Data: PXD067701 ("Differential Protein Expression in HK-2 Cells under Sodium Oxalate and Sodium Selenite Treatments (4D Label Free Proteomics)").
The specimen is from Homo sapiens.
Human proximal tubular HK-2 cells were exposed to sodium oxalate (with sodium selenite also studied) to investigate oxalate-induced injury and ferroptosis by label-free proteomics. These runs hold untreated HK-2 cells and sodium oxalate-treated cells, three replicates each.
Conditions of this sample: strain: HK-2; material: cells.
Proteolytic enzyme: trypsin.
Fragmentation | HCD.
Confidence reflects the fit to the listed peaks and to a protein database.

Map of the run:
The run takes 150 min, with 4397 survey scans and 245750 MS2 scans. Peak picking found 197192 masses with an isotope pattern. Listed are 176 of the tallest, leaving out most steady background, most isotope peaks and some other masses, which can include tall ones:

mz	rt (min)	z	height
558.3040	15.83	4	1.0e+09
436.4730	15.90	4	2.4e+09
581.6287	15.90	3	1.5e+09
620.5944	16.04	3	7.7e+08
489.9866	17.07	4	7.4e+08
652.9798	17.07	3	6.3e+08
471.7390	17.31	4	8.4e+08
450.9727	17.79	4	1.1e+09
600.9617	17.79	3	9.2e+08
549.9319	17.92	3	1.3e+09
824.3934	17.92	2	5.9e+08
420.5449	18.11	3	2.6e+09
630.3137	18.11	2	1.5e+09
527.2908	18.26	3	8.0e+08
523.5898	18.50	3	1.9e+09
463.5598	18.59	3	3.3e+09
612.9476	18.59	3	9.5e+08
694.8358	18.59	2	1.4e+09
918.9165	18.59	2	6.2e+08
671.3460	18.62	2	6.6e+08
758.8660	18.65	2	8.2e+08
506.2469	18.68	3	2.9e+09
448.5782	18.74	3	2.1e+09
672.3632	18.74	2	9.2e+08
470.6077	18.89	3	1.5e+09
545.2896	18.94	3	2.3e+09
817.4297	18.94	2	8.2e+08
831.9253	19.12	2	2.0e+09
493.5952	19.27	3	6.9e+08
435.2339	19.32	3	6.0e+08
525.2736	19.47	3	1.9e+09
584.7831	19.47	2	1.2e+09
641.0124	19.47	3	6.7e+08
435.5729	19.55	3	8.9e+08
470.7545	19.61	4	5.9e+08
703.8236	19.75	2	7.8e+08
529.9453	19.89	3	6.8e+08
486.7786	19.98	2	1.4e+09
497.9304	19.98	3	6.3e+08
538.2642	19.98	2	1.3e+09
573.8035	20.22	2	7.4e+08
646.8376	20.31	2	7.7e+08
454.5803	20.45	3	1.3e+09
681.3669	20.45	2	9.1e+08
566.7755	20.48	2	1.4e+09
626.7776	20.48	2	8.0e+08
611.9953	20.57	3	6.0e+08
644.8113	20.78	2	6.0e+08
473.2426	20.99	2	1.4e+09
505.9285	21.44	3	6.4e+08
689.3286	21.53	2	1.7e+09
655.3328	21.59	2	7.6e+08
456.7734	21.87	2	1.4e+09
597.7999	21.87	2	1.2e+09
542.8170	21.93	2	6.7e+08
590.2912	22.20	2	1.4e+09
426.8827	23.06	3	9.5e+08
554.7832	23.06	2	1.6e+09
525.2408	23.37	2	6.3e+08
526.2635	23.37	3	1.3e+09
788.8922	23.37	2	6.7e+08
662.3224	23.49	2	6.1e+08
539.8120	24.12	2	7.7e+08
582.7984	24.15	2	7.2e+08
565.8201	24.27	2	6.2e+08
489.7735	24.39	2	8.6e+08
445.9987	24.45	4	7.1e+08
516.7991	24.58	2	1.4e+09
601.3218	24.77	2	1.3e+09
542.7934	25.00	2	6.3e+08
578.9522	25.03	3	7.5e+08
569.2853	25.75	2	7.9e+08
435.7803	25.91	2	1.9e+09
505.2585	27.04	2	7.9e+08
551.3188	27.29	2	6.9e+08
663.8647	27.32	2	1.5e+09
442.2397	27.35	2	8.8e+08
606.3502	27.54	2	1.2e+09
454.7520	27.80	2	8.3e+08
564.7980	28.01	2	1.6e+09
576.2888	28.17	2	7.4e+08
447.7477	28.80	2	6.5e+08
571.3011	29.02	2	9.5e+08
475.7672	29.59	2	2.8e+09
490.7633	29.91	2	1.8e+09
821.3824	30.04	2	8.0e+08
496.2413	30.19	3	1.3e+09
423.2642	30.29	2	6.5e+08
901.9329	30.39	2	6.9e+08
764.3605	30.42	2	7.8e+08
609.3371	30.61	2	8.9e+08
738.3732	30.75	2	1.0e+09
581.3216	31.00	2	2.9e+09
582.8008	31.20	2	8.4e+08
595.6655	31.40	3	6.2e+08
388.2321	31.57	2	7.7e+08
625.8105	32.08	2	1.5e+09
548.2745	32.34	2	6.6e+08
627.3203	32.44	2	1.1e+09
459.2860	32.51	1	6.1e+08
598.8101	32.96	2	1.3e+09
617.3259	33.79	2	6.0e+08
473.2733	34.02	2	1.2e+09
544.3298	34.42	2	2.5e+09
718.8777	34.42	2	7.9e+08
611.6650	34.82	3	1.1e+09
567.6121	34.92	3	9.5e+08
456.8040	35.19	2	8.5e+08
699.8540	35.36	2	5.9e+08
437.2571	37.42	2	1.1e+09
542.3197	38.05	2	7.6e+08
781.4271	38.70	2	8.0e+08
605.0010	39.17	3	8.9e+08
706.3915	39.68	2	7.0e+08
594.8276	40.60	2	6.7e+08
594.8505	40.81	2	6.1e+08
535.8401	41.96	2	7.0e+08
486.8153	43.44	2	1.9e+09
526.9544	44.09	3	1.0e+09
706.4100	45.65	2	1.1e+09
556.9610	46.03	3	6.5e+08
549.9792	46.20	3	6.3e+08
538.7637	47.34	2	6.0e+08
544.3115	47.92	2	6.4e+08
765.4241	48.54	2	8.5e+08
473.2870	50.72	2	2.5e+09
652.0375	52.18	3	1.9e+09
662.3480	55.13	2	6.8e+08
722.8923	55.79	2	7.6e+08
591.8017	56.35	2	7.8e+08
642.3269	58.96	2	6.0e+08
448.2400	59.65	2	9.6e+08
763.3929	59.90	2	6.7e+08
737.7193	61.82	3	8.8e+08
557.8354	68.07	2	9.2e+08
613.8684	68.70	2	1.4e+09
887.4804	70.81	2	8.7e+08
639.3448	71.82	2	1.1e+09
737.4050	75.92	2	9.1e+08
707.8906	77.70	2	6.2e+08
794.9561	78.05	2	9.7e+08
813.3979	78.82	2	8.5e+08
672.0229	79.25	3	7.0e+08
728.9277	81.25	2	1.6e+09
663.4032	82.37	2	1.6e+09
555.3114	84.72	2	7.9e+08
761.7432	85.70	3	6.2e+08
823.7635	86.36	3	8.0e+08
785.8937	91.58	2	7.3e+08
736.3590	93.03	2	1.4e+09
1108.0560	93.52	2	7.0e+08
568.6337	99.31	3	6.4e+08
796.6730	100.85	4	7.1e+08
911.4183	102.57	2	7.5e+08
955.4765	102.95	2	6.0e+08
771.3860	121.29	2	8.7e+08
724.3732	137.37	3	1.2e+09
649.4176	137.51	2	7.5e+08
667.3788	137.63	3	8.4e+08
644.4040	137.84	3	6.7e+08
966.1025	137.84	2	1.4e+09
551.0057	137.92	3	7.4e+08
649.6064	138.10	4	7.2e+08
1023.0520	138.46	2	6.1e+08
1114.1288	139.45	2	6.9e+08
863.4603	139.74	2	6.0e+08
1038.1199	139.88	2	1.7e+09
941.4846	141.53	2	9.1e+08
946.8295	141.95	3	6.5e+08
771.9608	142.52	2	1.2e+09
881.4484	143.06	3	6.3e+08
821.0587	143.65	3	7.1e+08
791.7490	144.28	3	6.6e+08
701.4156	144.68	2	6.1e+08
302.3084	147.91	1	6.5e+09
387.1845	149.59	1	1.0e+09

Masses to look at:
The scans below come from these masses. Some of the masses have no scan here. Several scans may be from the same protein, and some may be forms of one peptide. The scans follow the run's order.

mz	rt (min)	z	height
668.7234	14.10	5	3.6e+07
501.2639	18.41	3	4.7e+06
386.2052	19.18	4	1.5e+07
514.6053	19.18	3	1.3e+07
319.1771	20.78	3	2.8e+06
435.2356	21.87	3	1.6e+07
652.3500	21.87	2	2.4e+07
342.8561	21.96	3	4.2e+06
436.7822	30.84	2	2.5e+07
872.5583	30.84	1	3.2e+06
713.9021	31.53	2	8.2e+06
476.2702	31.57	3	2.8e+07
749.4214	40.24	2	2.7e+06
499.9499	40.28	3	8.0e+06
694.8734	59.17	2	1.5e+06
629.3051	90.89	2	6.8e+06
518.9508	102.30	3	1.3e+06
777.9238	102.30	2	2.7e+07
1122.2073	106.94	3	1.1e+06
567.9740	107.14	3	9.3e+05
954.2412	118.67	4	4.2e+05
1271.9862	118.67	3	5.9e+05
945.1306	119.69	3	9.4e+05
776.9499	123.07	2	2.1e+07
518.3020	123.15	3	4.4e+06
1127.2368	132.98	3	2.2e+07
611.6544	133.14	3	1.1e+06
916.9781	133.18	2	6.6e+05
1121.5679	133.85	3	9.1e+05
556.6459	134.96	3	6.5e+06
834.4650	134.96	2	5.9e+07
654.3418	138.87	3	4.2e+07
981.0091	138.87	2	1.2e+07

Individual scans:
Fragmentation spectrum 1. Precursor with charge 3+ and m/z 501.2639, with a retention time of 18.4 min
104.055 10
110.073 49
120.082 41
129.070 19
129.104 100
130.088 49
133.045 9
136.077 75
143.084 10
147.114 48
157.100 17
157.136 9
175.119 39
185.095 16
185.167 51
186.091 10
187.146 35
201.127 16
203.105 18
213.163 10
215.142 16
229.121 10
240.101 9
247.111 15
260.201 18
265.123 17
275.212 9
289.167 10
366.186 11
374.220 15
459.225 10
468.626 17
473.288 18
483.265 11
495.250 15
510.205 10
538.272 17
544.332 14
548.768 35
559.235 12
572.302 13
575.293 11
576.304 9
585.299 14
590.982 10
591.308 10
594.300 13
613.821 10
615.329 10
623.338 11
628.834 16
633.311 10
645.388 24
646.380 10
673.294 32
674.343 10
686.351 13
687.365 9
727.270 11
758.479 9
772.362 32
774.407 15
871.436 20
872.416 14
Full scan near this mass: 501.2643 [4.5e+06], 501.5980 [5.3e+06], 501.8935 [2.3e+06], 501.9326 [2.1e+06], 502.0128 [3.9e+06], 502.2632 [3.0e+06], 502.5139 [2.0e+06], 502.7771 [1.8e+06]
Rank 1: TTLGSK(+43.01)VVNSC(+57.02)HR
Estimated probability: 65%
Competing matches: (+43.01)-TTLGSKVVNSC(+57.02)HR, probability 5%
Too few site-determining ions to place the modification firmly.
Source protein: T-complex protein 1 subunit epsilon (CCT5, P48643), if the peptide is right
Ions assigned, taking the likeliest candidate: imm(H) (110.07); imm(C(cam)) (133.05); y1+ (175.12); b2-H2O+ (185.10); b2+ (203.11); parent-H2O+++ (495.25); y4+ (559.24); y5+ (673.29); y6+ (772.36); y7+ (871.44)

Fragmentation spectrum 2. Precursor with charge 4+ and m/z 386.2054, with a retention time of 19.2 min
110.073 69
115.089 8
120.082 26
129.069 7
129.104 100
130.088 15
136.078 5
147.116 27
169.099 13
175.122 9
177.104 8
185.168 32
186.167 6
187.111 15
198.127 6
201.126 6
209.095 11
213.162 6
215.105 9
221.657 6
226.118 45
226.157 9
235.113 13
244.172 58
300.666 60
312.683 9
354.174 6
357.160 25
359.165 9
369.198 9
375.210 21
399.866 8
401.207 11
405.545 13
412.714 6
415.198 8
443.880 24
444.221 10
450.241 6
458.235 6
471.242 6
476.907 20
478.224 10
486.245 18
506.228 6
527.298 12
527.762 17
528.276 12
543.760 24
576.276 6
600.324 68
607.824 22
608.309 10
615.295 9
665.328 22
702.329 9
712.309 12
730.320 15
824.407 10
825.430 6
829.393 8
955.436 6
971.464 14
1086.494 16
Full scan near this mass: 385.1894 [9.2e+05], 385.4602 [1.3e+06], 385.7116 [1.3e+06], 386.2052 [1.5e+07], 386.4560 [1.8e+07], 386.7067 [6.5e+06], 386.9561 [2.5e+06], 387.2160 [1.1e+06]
Rank 1: IVDKDFSHPQMPK
Estimated probability: 99%
Source protein: T-complex protein 1 subunit epsilon (CCT5, P48643)
Ions assigned: imm(H) (110.07); imm(F) (120.08); y1-H2O+ (129.10); y1-NH3+ (130.09); y1+ (147.12); a2+ (185.17); internal-VD-CO (187.11); b2+ (213.16); internal-VD (215.11); y2-H2O+ (226.16); y2+ (244.17); y5++ (300.67); internal-PQM (357.16); y6++ (369.20); y3+ (375.21); y10+++ (405.55); y7++ (412.71); y11+++ (443.88); y12+++ (476.91); y8++ (486.25); internal-DKDF (506.23); y9++ (543.76); y5+ (600.32); y11++ (665.33); y7+ (824.41); y8+ (971.46); y9+ (1086.49)

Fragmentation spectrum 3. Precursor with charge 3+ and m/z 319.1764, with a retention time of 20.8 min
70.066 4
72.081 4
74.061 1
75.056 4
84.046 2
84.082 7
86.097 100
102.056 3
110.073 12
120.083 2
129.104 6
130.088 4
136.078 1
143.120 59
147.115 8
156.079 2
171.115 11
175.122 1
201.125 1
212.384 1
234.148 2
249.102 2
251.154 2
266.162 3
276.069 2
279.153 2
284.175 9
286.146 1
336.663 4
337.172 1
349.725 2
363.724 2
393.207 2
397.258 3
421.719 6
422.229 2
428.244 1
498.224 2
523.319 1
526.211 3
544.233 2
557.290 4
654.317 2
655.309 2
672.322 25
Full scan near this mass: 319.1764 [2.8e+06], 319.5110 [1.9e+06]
Rank 1: LGIDC(+57.02)LHK
Estimated probability: 99%
Source protein: T-complex protein 1 subunit epsilon (CCT5, P48643)
Ions assigned: y1++ (74.06); imm(K-NH3) (84.08); imm(L/I) (86.10); imm(H) (110.07); y1-H2O+ (129.10); y1-NH3+ (130.09); a2+ (143.12); y1+ (147.12); b2+ (171.12); internal-LH (251.15); y2-H2O+ (266.16); internal-DC(+57.02) (276.07); y4++ (279.15); y2+ (284.18); y5++ (336.66); y6++ (393.21); y3+ (397.26); y7++ (421.72); internal-DC(+57.02)LH (526.21); y4+ (557.29); y5-H2O+ (654.32); y5+ (672.32)

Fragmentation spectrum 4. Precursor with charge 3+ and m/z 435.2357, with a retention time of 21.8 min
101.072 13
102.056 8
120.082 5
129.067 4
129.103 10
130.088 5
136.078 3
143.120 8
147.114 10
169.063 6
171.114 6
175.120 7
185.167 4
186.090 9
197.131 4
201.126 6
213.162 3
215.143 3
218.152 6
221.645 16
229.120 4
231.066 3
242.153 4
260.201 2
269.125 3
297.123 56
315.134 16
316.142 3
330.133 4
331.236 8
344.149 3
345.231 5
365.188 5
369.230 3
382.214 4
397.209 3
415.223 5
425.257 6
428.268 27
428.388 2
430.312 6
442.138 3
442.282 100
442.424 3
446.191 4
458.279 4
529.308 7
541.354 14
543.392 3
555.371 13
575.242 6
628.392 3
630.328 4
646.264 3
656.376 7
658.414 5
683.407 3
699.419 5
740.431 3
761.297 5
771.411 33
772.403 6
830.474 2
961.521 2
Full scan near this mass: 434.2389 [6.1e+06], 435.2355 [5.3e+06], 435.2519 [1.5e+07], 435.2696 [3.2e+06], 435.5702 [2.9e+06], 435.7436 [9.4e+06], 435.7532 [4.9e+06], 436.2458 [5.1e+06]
Rank 1: KDSDEADLVLAK
Estimated probability: 90%
Source protein: Chromobox protein homolog 3 (CBX3, Q13185)
Ions assigned: imm(E) (102.06); y1-H2O+ (129.10); y1-NH3+ (130.09); y1+ (147.11); y2-NH3+ (201.13); y2+ (218.15); y3+ (331.24); y4+ (430.31); b4+ (446.19); y5+ (543.39); b5+ (575.24); b6+ (646.26); y6+ (658.41); b7+ (761.30)

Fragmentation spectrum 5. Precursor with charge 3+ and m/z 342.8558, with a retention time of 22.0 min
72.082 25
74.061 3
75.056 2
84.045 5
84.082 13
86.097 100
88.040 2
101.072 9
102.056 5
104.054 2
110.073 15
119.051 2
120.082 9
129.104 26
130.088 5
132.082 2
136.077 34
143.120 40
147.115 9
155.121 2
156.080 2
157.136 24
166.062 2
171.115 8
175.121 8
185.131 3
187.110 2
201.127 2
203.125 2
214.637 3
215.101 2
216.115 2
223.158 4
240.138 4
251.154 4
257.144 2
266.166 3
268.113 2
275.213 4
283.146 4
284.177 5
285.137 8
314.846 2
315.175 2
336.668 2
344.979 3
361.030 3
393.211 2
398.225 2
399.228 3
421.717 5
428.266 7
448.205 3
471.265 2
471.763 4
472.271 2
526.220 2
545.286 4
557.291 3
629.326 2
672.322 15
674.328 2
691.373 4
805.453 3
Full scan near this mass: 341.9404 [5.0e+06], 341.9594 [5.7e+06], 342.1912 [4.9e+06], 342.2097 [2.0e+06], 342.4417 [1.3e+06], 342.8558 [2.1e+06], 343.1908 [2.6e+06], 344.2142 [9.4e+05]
Against scan 3, the neutral mass is about 71.04 Da heavier. Shared peaks include that scan's y1+, y1++, y2+, y4+, y5+, y5++, y6++ and y7++.
Rank 1: ALGIDC(+57.02)LHK
Estimated probability: 70%
Source protein: T-complex protein 1 subunit epsilon (CCT5, P48643), if the peptide is right
Ions assigned: y1++ (74.06); imm(K-NH3) (84.08); imm(L/I) (86.10); imm(D) (88.04); imm(H) (110.07); y1-H2O+ (129.10); y1-NH3+ (130.09); y1+ (147.12); a2+ (157.14); b2+ (185.13); y2-H2O+ (266.17); y2+ (284.18); y5++ (336.67); y6++ (393.21); internal-LGID (399.23); y7++ (421.72); y4+ (557.29); y5+ (672.32)

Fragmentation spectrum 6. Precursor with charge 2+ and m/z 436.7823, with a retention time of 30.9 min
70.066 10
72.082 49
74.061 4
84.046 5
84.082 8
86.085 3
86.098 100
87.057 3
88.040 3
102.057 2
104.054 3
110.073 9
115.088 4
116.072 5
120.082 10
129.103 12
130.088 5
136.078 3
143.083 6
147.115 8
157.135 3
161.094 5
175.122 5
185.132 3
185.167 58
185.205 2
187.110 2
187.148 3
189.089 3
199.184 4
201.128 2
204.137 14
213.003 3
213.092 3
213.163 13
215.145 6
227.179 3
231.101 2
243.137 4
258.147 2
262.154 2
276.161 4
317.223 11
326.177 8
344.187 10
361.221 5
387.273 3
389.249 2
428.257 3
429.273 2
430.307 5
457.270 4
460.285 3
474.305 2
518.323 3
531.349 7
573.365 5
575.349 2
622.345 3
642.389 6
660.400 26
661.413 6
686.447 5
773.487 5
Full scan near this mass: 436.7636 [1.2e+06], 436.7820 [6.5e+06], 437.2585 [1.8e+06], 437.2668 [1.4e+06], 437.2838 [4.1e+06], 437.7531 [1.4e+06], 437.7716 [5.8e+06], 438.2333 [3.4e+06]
Rank 1: VIETLIGK
Estimated probability: 99%
Source protein: T-complex protein 1 subunit epsilon (CCT5, P48643)
Ions assigned: imm(V) (72.08); imm(T) (74.06); imm(E-H2O) (84.05); imm(K-NH3) (84.08); imm(L/I) (86.10); imm(E) (102.06); y1-H2O+ (129.10); y1-NH3+ (130.09); y1+ (147.12); a2+ (185.17); y2-NH3+ (187.11); internal-LI-CO (199.18); y2+ (204.14); internal-ET-H2O (213.09); b2+ (213.16); internal-LI (227.18); internal-ET (231.10); internal-IE (243.14); y3+ (317.22); internal-IET-H2O (326.18); internal-IET (344.19); y4+ (430.31); internal-IETL (457.27); y6-H2O+ (642.39); y6+ (660.40); y7+ (773.49)

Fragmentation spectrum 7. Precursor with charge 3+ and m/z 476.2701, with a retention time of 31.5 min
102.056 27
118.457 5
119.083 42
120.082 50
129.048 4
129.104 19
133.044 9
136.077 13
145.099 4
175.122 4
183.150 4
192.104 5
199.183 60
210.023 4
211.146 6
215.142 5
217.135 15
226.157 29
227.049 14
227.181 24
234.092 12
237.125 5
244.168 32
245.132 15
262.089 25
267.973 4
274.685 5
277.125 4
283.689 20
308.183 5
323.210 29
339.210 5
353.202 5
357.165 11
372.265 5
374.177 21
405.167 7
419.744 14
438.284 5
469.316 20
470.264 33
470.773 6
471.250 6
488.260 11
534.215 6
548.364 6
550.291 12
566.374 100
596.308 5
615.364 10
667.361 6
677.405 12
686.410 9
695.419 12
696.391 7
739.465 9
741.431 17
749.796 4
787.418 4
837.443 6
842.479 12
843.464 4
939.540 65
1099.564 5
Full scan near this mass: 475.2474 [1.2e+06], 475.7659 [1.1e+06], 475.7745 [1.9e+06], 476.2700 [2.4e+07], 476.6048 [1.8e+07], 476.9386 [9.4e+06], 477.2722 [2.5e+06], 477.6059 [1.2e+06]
Rank 1: ILTC(+57.02)PFEPPKPK
Estimated probability: 99%
Source protein: T-complex protein 1 subunit epsilon (CCT5, P48643)
Ions assigned: imm(E) (102.06); imm(F) (120.08); y1-H2O+ (129.10); imm(C(cam)) (133.04); a2+ (199.18); internal-LT (215.14); internal-PF-CO (217.14); y2-H2O+ (226.16); b2+ (227.18); internal-TC(+57.02)-CO (234.09); y2+ (244.17); internal-PF (245.13); internal-TC(+57.02) (262.09); y5++ (283.69); internal-PPK (323.21); y6-H2O++ (339.21); y3+ (372.27); internal-PFE (374.18); y4+ (469.32); y8++ (470.26); b4+ (488.26); y9++ (550.29); y5+ (566.37); y6-H2O+ (677.41); y6+ (695.42); y7+ (842.48); y8+ (939.54); y9+ (1099.56)

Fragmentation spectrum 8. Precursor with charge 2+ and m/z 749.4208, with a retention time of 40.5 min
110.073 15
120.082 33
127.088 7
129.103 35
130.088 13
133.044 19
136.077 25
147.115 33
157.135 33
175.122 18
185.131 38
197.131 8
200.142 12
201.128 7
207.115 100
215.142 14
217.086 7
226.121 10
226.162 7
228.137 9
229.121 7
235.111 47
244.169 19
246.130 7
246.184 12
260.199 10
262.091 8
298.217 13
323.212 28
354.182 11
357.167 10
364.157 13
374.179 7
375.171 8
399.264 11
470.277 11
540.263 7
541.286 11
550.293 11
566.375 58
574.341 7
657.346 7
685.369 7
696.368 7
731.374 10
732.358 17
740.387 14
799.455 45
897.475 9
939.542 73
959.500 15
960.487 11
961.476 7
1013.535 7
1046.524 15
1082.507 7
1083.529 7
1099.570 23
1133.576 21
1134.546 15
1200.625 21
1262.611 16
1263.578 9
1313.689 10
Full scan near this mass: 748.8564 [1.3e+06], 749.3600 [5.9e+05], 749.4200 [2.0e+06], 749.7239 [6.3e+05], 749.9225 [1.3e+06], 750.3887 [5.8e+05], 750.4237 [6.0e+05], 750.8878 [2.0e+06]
Compared with scan 7, this peptide measures about 71.04 Da heavier. Recurring here: scan 7's y2+, y5+, y8+, y9+ and y9++. Moved by the same mass: scan 7's b2+ to 298.22 (b3+ here).
Rank 1: AILTC(+57.02)PFEPPKPK
Estimated probability: 99%
Source protein: T-complex protein 1 subunit epsilon (CCT5, P48643)
Ions assigned: imm(F) (120.08); y1-H2O+ (129.10); y1-NH3+ (130.09); imm(C(cam)) (133.04); y1+ (147.12); a2+ (157.14); b2+ (185.13); y2+ (244.17); b3+ (298.22); internal-PPK (323.21); internal-PFE (374.18); b4+ (399.26); y8++ (470.28); b5-H2O+ (541.29); y9++ (550.29); y5+ (566.38); y8+ (939.54); y9+ (1099.57); y10+ (1200.63)

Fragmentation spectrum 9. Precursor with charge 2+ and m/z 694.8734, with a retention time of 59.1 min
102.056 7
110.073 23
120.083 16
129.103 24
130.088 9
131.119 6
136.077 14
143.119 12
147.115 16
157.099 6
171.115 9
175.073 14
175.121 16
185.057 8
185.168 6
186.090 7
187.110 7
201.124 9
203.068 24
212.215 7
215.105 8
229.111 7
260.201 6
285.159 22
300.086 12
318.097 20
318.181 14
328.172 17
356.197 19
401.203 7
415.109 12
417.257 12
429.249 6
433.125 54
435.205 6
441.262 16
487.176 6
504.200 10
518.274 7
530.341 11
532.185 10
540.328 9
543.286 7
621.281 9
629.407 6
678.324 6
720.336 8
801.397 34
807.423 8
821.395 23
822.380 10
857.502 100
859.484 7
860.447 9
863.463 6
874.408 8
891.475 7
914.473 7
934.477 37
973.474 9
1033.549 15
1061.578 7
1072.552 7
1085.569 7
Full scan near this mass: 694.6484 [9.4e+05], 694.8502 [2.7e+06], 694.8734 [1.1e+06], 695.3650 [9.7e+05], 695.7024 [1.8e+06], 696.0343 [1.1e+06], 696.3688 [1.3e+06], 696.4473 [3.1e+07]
Rank 1: AVNAVLTVADMER
Estimated probability: 99%
Source protein: T-complex protein 1 subunit epsilon (CCT5, P48643)
Ions assigned: imm(E) (102.06); a2+ (143.12); b2+ (171.12); y1+ (175.12); b3+ (285.16); b4+ (356.20); y3+ (435.21); y5+ (621.28); y6+ (720.34); y7+ (821.40); y8+ (934.48); y9+ (1033.55); b11+ (1085.57)

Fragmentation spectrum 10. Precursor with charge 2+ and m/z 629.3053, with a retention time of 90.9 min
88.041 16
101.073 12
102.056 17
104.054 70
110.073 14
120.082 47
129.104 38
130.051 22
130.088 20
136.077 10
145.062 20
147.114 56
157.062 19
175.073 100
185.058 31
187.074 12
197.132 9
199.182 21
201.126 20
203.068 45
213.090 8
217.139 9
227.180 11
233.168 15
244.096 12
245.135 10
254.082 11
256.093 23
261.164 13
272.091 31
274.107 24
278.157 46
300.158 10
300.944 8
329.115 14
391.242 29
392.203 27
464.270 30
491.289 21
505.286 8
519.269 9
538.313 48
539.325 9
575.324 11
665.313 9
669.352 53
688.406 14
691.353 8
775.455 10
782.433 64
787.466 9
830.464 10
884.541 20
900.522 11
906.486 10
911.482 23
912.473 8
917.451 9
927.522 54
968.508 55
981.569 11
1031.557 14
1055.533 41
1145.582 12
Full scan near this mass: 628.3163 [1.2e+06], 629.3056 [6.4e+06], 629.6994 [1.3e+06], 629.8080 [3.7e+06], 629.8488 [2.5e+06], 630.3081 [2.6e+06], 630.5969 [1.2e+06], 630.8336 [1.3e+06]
Rank 1: DSSGELMFLMK
Estimated probability: 99%
Source protein: Chromobox protein homolog 3 (CBX3, Q13185) (or a close relative)
Ions assigned: a1+ (88.04); imm(E) (102.06); imm(M) (104.05); imm(F) (120.08); y1-H2O+ (129.10); y1-NH3+ (130.09); internal-SG (145.06); y1+ (147.11); a2+ (175.07); b2-H2O+ (185.06); internal-GE (187.07); b2+ (203.07); internal-LM-CO (217.14); internal-FL-CO (233.17); internal-LM (245.14); internal-FL (261.16); b3-H2O+ (272.09); internal-SGE (274.11); y2+ (278.16); internal-GEL (300.16); b4-H2O+ (329.12); y3+ (391.24); internal-LMF (392.20); internal-LMFL (505.29); y9-H2O++ (519.27); y4+ (538.31); y5+ (669.35); y6+ (782.43); y7+ (911.48); y8+ (968.51); y9+ (1055.53)

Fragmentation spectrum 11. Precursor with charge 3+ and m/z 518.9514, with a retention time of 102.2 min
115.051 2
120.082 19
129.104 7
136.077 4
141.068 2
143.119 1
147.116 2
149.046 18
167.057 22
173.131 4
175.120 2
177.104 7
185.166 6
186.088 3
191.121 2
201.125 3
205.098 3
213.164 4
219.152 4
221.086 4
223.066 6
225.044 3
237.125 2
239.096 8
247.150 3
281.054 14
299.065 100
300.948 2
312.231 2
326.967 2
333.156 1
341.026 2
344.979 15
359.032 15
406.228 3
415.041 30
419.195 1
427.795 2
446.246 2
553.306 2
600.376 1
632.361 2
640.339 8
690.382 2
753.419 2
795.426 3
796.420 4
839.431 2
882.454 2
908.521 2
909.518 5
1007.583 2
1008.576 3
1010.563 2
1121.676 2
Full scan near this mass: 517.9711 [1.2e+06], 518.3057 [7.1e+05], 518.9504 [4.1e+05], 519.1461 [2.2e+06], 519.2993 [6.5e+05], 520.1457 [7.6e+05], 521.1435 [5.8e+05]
Rank 1: GFAGLVQEISFGTTK
Estimated probability: 90%
Source protein: T-complex protein 1 subunit epsilon (CCT5, P48643)
Ions assigned: imm(F) (120.08); y1-H2O+ (129.10); y1+ (147.12); a2+ (177.10); b2+ (205.10); b4+ (333.16); y4+ (406.23); b5+ (446.25); y5+ (553.31); y6+ (640.34); y7+ (753.42); y8+ (882.45)

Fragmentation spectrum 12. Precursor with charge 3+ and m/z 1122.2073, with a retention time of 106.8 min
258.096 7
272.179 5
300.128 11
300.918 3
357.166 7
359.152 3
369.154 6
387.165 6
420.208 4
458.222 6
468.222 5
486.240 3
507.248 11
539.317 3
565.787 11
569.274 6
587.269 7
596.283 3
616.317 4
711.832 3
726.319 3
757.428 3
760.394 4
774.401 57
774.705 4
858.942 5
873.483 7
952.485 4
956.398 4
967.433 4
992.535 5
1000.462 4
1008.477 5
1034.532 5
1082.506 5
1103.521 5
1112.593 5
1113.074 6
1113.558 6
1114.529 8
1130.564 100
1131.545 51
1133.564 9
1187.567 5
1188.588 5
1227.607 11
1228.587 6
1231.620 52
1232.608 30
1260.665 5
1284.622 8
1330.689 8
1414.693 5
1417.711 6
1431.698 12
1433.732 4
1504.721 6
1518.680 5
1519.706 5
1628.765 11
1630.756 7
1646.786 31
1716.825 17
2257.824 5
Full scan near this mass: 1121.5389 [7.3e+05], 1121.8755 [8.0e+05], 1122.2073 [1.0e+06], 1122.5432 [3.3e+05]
Rank 1: SNGQGSALDHFLGFSQPDSSVTPC(+57.02)VPAVSMNR selected as M+2
Estimated probability: 90%
Source protein: GTPase Era, mitochondrial (ERAL1, O75616)
Ions assigned: internal-PC(+57.02) (258.10); internal-PC(+57.02)V (357.17); b4-H2O+ (369.15); b4+ (387.17); y3+ (420.21); y4+ (507.25); y10++ (565.79); y11++ (616.32); y7+ (774.40); y8+ (873.48); b10+ (967.43); y10+ (1130.56); b12+ (1227.61); y11+ (1231.62); b13+ (1284.62); y12+ (1330.69); y13+ (1417.71); b14+ (1431.70); y14+ (1504.72); b15+ (1518.68); b16-H2O+ (1628.77); b16+ (1646.79); y16+ (1716.83)

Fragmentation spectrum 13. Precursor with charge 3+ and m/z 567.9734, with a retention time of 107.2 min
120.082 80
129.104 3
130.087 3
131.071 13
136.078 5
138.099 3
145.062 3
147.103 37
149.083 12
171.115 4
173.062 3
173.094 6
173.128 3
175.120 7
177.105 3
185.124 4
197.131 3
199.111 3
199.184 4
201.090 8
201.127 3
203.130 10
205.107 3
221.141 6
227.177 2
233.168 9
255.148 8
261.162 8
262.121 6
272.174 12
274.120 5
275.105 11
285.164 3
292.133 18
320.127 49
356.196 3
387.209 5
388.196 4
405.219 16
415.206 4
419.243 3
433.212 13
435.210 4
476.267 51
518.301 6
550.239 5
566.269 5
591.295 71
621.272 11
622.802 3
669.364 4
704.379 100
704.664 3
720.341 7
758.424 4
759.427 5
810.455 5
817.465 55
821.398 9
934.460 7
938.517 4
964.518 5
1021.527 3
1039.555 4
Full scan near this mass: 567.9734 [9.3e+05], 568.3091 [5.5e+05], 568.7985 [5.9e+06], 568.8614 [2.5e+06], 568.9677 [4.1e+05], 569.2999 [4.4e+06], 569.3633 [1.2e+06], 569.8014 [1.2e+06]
Compared with scan 9, the neutral mass is about 313.17 Da heavier. Shared peaks include that scan's y1+, y3+, y5+, y6+, y7+ and y8+. Moved by the same mass: that scan's b4+ to 669.36 (b7+ here).
Rank 1: AEIAVNAVLTVADMER
Estimated probability: 80%
Source protein: T-complex protein 1 subunit epsilon (CCT5, P48643), if the peptide is right
Ions assigned: a2+ (173.09); y1+ (175.12); b2+ (201.09); y3+ (435.21); y4+ (550.24); y5+ (621.27); b7+ (669.36); y6+ (720.34); y7+ (821.40); y8+ (934.46)

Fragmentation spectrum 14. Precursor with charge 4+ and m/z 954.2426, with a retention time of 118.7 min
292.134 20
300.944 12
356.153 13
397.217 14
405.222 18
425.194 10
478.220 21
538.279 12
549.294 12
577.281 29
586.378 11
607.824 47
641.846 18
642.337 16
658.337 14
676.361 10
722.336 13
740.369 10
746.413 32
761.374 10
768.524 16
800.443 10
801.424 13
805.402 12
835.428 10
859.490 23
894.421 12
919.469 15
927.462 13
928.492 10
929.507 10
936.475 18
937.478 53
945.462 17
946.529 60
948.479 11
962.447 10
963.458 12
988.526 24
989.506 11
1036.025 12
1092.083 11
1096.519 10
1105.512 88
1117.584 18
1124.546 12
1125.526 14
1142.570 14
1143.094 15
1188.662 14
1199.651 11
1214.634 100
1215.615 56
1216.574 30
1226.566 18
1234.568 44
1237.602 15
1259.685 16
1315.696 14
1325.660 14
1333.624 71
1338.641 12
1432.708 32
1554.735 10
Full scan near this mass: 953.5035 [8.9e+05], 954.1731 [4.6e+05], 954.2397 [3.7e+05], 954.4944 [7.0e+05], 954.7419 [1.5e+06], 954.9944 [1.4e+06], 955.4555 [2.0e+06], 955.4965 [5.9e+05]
Rank 1: QYLLTQAQPGPWEYHSAVLTSQTPEEIC(+57.02)ANIIR
Estimated probability: 90%
Source protein: GTPase Era, mitochondrial (ERAL1, O75616)
Ions assigned: b2+ (292.13); b3+ (405.22); y5+ (586.38); y10++ (607.82); y11++ (658.34); y6+ (746.41); b7-H2O+ (800.44); b7-NH3+ (801.42); y7+ (859.49); b8-H2O+ (928.49); b8+ (946.53); y8+ (988.53); b19++ (1092.08); y9+ (1117.58); b20++ (1142.57); y20-NH3++ (1143.09); y10+ (1214.63); y11+ (1315.70)

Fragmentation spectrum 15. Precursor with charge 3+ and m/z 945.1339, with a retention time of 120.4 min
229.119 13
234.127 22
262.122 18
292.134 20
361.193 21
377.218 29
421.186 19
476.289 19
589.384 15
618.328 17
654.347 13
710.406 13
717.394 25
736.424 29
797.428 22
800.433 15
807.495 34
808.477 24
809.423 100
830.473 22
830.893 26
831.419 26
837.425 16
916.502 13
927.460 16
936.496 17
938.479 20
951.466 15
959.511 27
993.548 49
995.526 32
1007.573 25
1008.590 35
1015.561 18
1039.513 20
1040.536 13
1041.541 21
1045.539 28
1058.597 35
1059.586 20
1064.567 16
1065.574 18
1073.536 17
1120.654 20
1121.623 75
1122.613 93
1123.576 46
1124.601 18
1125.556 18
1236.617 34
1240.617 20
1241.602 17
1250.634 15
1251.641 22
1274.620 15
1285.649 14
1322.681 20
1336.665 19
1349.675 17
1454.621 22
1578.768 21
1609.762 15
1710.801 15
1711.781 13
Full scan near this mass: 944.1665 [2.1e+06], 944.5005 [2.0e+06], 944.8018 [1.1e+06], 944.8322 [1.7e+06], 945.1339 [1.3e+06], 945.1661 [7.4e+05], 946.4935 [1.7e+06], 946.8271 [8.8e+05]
Rank 1: GWMSILDEPGEPPSPSLTTTSTSQWK selected as M+1
Estimated probability: 35%
Source protein: TRIO and F-actin-binding protein (TRIOBP, Q9H2D6), if the peptide is right
Ions assigned: y15++ (809.42); y7+ (837.43); y9+ (1039.51); y12+ (1336.67)

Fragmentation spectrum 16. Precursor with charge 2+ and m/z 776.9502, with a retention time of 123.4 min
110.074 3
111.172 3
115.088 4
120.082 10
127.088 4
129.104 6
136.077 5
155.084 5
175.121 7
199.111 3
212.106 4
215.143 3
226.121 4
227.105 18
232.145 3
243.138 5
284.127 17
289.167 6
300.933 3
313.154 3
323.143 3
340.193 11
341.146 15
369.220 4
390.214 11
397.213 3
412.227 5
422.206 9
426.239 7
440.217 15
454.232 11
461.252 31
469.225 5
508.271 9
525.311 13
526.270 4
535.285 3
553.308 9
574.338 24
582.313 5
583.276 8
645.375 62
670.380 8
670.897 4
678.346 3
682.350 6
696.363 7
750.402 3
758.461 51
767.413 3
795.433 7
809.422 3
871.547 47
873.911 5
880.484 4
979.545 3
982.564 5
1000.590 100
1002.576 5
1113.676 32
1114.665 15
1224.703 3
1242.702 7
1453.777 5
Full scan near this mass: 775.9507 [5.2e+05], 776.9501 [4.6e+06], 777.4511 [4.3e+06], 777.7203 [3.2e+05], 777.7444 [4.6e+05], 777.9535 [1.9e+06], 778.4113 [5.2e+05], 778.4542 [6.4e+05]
Rank 1: VGGPEIELIAIATGGR
Estimated probability: 99%
Source protein: T-complex protein 1 subunit epsilon (CCT5, P48643)
Ions assigned: internal-GP-CO (127.09); a2+ (129.10); internal-GP (155.08); y1+ (175.12); internal-PE-CO (199.11); internal-GGP (212.11); internal-EI-CO (215.14); internal-PE (227.11); y2+ (232.15); internal-EI (243.14); internal-GPE (284.13); y3+ (289.17); internal-PEI (340.19); y4+ (390.21); internal-GPEI (397.21); a5+ (412.23); b5-H2O+ (422.21); b5+ (440.22); y5+ (461.25); a6+ (525.31); b6+ (553.31); y6+ (574.34); y7+ (645.38); b7+ (682.35); y8+ (758.46); b8+ (795.43); y9+ (871.55); y10+ (1000.59); y11+ (1113.68); y12-H2O+ (1224.70)

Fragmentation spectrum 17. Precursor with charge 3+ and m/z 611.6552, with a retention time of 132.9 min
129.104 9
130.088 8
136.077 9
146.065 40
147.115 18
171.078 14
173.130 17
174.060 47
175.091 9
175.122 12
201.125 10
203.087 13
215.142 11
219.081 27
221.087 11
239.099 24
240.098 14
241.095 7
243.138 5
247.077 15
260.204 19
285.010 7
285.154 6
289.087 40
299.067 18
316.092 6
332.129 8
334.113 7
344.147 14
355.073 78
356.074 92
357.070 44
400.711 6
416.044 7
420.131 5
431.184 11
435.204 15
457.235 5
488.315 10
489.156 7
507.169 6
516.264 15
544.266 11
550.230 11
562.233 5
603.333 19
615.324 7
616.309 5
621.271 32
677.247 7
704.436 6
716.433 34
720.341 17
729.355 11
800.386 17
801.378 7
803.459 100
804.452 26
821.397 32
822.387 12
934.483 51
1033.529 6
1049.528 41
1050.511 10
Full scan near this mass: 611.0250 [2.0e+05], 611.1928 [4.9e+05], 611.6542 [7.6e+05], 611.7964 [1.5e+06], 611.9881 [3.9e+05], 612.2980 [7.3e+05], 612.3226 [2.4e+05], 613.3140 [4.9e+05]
Against scan 9, the neutral mass is about 444.21 Da heavier. Recurring here: scan 9's y1+, y3+, y5+, y6+, y7+, y8+ and y9+. Moved by the same mass: that scan's b2+ to 615.32 (b6+ here), b3+ to 729.36 (b7+ here).
Rank 1: MAEIAVNAVLTVADMER
Estimated probability: 99%
Source protein: T-complex protein 1 subunit epsilon (CCT5, P48643)
Ions assigned: a2+ (175.09); y1+ (175.12); b2+ (203.09); b3+ (332.13); y3+ (435.20); y10-NH3++ (544.27); y4+ (550.23); b6+ (615.32); y5+ (621.27); y6+ (720.34); b7+ (729.36); b8+ (800.39); y7+ (821.40); y8+ (934.48); y9+ (1033.53)

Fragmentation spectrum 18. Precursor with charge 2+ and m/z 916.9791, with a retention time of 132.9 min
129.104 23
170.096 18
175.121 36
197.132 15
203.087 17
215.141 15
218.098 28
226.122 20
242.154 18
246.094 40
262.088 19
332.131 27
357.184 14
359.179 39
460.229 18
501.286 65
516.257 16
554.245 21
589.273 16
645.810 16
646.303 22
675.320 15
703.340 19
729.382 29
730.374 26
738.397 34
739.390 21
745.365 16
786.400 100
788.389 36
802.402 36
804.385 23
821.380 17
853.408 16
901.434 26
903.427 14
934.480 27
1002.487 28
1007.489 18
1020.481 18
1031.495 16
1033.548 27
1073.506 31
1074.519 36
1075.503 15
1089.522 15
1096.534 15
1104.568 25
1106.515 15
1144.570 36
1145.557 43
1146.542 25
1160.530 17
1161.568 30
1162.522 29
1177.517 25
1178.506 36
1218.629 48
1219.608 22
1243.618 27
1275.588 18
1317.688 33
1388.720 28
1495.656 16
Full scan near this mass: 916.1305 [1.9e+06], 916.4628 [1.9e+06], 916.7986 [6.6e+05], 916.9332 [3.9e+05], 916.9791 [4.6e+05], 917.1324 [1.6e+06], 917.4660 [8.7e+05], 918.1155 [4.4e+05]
The same neutral mass as scan 17, at another charge and at about the same time. The peaks in common include scan 17's b2+, b3+, y1+, y7+, y8+ and y9+.
Rank 1: MAEIAVNAVLTVADMER
Estimated probability: 99%
Source protein: T-complex protein 1 subunit epsilon (CCT5, P48643)
Ions assigned: y1+ (175.12); b2+ (203.09); b3+ (332.13); b5+ (516.26); b7+ (729.38); y7+ (821.38); y8+ (934.48); y9+ (1033.55); y10+ (1104.57); y11+ (1218.63); y12+ (1317.69); y13+ (1388.72)

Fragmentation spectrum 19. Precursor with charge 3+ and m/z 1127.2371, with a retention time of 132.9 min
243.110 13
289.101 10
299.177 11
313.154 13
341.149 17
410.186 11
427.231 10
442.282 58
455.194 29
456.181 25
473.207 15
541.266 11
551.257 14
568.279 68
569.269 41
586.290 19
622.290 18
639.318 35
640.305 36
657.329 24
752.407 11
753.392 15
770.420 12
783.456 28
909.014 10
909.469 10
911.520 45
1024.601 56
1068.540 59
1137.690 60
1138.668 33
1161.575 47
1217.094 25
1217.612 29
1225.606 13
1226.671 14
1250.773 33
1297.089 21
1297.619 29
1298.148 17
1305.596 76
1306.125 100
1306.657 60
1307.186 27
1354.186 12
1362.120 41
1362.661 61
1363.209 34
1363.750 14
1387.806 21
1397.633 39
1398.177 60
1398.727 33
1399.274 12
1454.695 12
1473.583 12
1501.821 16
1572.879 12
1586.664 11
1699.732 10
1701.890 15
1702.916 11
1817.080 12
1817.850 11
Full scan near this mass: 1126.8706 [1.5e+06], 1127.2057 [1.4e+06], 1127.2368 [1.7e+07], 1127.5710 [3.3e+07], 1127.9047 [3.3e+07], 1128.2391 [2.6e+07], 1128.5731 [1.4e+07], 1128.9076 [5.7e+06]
Rank 1: ETGANLAIC(+57.02)QWGFDDEANHLLLQNNLPAVR
Estimated probability: 90%
Source protein: T-complex protein 1 subunit epsilon (CCT5, P48643)
Ions assigned: internal-QN (243.11); internal-C(+57.02)Q (289.10); internal-ANL (299.18); b4-H2O+ (341.15); y4+ (442.28); b5-H2O+ (455.19); b5-NH3+ (456.18); b5+ (473.21); b6-H2O+ (568.28); b6-NH3+ (569.27); b6+ (586.29); b7-H2O+ (639.32); b7-NH3+ (640.31); b7+ (657.33); b8-H2O+ (752.41); b8-NH3+ (753.39); b8+ (770.42); y7+ (783.46); y16++ (909.01); y8+ (911.52); y9+ (1024.60); y19++ (1068.54); y10+ (1137.69); y20++ (1161.58); y21-NH3++ (1217.09); y21++ (1225.61); y11+ (1250.77); y12+ (1387.81); y14+ (1572.88)

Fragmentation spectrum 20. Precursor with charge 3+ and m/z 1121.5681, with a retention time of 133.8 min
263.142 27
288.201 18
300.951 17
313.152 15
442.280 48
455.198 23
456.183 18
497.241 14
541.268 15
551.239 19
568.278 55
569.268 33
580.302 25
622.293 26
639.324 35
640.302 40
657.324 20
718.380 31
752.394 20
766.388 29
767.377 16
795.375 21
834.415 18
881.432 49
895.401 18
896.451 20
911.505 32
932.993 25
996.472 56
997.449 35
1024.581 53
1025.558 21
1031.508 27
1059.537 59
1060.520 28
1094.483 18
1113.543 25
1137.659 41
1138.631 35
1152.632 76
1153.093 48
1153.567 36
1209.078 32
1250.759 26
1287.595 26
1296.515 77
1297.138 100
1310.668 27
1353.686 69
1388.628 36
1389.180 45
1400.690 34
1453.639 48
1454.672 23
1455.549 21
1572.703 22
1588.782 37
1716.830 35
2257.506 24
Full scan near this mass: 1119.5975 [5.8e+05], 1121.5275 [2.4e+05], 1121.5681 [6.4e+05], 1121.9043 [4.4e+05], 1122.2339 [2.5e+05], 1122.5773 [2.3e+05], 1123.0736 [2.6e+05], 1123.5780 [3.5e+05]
Rank 1: ETGANLAIC(+57.02)QWGFDDEAN(-17.03)HLLLQNNLPAVR
Estimated probability: 35%
Source protein: T-complex protein 1 subunit epsilon (CCT5, P48643), if the peptide is right
Ions assigned: y4+ (442.28); b6-H2O+ (568.28); b7-NH3+ (640.30); b7+ (657.32); b8-H2O+ (752.39); y8+ (911.51); y9+ (1024.58); y18++ (1031.51); y10+ (1137.66); y20++ (1153.09); y11+ (1250.76); y22++ (1297.14); y24++ (1389.18)

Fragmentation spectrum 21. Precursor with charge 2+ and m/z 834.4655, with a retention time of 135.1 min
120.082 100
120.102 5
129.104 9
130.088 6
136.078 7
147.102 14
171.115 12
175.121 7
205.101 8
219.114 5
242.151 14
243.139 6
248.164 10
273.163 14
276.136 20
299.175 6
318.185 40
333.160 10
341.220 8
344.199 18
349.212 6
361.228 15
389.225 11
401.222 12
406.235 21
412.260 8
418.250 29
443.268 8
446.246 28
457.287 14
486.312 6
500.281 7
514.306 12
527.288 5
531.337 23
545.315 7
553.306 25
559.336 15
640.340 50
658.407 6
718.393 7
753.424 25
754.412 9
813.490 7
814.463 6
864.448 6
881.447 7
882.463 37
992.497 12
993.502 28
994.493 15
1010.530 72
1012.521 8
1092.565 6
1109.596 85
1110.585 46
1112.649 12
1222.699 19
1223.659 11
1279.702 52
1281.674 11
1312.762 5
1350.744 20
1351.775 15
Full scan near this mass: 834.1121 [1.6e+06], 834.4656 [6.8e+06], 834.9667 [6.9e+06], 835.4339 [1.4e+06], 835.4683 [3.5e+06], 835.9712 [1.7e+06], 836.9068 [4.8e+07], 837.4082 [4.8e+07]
Against scan 11, this peptide measures about 113.08 Da heavier. Shared peaks include that scan's y4+, y5+, y6+, y7+ and y8+. Shifted by that mass: scan 11's b2+ to 318.19 (b3+ here), b4+ to 446.25 (b5+ here), b5+ to 559.34 (b6+ here).
Rank 1: LGFAGLVQEISFGTTK
Estimated probability: 99%
Source protein: T-complex protein 1 subunit epsilon (CCT5, P48643)
Ions assigned: imm(F) (120.08); y1-H2O+ (129.10); y1-NH3+ (130.09); b2+ (171.12); internal-GF (205.10); internal-FA (219.11); internal-EI (243.14); y2+ (248.16); internal-GFA (276.14); b3+ (318.19); internal-GFAG (333.16); internal-LVQ (341.22); y3+ (349.21); a4+ (361.23); b4+ (389.23); y4+ (406.24); a5+ (418.25); b5+ (446.25); a6+ (531.34); y5+ (553.31); b6+ (559.34); y6+ (640.34); b7+ (658.41); y7+ (753.42); y8+ (882.46); y9-NH3+ (993.50); y9+ (1010.53); y10-NH3+ (1092.57); y10+ (1109.60); y12+ (1279.70); y13+ (1350.74)

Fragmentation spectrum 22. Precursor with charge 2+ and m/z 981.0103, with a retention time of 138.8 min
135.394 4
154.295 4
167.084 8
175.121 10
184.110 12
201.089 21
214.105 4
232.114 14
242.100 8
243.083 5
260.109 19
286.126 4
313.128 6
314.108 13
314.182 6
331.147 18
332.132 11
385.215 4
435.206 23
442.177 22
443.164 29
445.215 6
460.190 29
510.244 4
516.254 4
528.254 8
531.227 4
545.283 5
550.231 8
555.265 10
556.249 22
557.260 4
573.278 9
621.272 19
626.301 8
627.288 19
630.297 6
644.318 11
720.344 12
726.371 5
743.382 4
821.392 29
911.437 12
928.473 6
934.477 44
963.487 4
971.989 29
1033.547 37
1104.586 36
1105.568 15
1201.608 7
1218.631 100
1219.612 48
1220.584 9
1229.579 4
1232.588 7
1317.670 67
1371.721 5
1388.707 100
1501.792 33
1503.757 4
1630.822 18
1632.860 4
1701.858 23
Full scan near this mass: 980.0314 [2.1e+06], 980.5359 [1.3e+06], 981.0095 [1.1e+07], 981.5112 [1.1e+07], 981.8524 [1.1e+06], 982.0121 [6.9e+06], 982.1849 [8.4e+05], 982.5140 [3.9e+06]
Relative to scan 17, the neutral mass is about 128.06 Da heavier. The peaks in common include scan 17's y1+, y3+, y4+, y5+, y6+, y7+, y8+ and y9+. Moved by the same mass: that scan's b2+ to 331.15 (b3+ here), b3+ to 460.19 (b4+ here), b6+ to 743.38 (b7+ here).
Rank 1: QMAEIAVNAVLTVADMER
Estimated probability: 99%
Source protein: T-complex protein 1 subunit epsilon (CCT5, P48643)
Ions assigned: y1+ (175.12); internal-AE (201.09); a2+ (232.11); b2-H2O+ (242.10); b2-NH3+ (243.08); b2+ (260.11); b3+ (331.15); internal-MAE (332.13); internal-AEIA (385.22); y3+ (435.21); b4-H2O+ (442.18); b4-NH3+ (443.16); internal-MAEI (445.22); b4+ (460.19); a5+ (545.28); y4+ (550.23); b5-H2O+ (555.27); b5-NH3+ (556.25); b5+ (573.28); y5+ (621.27); b6-H2O+ (626.30); b6-NH3+ (627.29); b6+ (644.32); y6+ (720.34); b7+ (743.38); y7+ (821.39); b9-NH3+ (911.44); b9+ (928.47); y8+ (934.48); parent-H2O++ (971.99); y9+ (1033.55); y10+ (1104.59); y11-NH3+ (1201.61); y11+ (1218.63); y13-NH3+ (1371.72)

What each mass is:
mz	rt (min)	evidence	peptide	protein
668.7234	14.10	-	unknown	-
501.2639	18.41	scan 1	TTLGSK(+43.01)VVNSC(+57.02)HR (uncertain)	CCT5, if the peptide is right
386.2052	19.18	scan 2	IVDKDFSHPQMPK	CCT5
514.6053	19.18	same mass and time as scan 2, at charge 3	IVDKDFSHPQMPK	CCT5
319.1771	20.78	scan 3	LGIDC(+57.02)LHK	CCT5
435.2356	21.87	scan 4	KDSDEADLVLAK	CBX3
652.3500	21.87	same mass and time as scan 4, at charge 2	KDSDEADLVLAK	CBX3
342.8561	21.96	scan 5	ALGIDC(+57.02)LHK (uncertain)	CCT5, if the peptide is right
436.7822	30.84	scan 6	VIETLIGK	CCT5
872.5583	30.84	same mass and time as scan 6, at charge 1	VIETLIGK	CCT5
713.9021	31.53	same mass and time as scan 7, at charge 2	ILTC(+57.02)PFEPPKPK	CCT5
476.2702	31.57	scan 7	ILTC(+57.02)PFEPPKPK	CCT5
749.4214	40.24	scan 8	AILTC(+57.02)PFEPPKPK	CCT5
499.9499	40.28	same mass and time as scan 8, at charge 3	AILTC(+57.02)PFEPPKPK	CCT5
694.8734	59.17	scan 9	AVNAVLTVADMER	CCT5
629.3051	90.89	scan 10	DSSGELMFLMK	CBX3 (or a close relative)
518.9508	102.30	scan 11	GFAGLVQEISFGTTK	CCT5
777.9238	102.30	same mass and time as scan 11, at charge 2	GFAGLVQEISFGTTK	CCT5
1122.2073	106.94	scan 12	SNGQGSALDHFLGFSQPDSSVTPC(+57.02)VPAVSMNR selected as M+2	ERAL1
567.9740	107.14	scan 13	AEIAVNAVLTVADMER (uncertain)	CCT5, if the peptide is right
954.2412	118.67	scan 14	QYLLTQAQPGPWEYHSAVLTSQTPEEIC(+57.02)ANIIR	ERAL1
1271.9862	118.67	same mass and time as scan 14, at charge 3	QYLLTQAQPGPWEYHSAVLTSQTPEEIC(+57.02)ANIIR	ERAL1
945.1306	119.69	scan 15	GWMSILDEPGEPPSPSLTTTSTSQWK selected as M+1 (only a guess)	TRIOBP, if the peptide is right
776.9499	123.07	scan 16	VGGPEIELIAIATGGR	CCT5
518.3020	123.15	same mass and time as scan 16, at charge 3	VGGPEIELIAIATGGR	CCT5
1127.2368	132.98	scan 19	ETGANLAIC(+57.02)QWGFDDEANHLLLQNNLPAVR	CCT5
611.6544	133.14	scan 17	MAEIAVNAVLTVADMER	CCT5
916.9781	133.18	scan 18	MAEIAVNAVLTVADMER	CCT5
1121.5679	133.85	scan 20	ETGANLAIC(+57.02)QWGFDDEAN(-17.03)HLLLQNNLPAVR (only a guess)	CCT5, if the peptide is right
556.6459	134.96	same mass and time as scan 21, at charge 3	LGFAGLVQEISFGTTK	CCT5
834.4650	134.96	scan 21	LGFAGLVQEISFGTTK	CCT5
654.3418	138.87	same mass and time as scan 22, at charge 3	QMAEIAVNAVLTVADMER	CCT5
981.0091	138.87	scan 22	QMAEIAVNAVLTVADMER	CCT5

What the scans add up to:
- Scans 2, 3, 6, 7, 8, 9, 11, 16, 17, 18, 19, 21 and 22: 12 peptides of T-complex protein 1 subunit epsilon (CCT5, P48643). These scans cover residues 184-201, 229-241, 249-261, 294-323, 325-340, 353-368, 489-496 and 506-513 of its 541 residues. Scans 1, 5, 13 and 20 may belong here too.
- Scans 4 and 10: 2 peptides of Chromobox protein homolog 3 (CBX3, Q13185). These scans cover residues 131-141 and 143-154 of its 183 residues. 1 of the peptides could also come from a close relative.
- Scans 12 and 14: 2 peptides of GTPase Era, mitochondrial (ERAL1, O75616). These scans cover residues 63-94 and 321-353 of its 437 residues.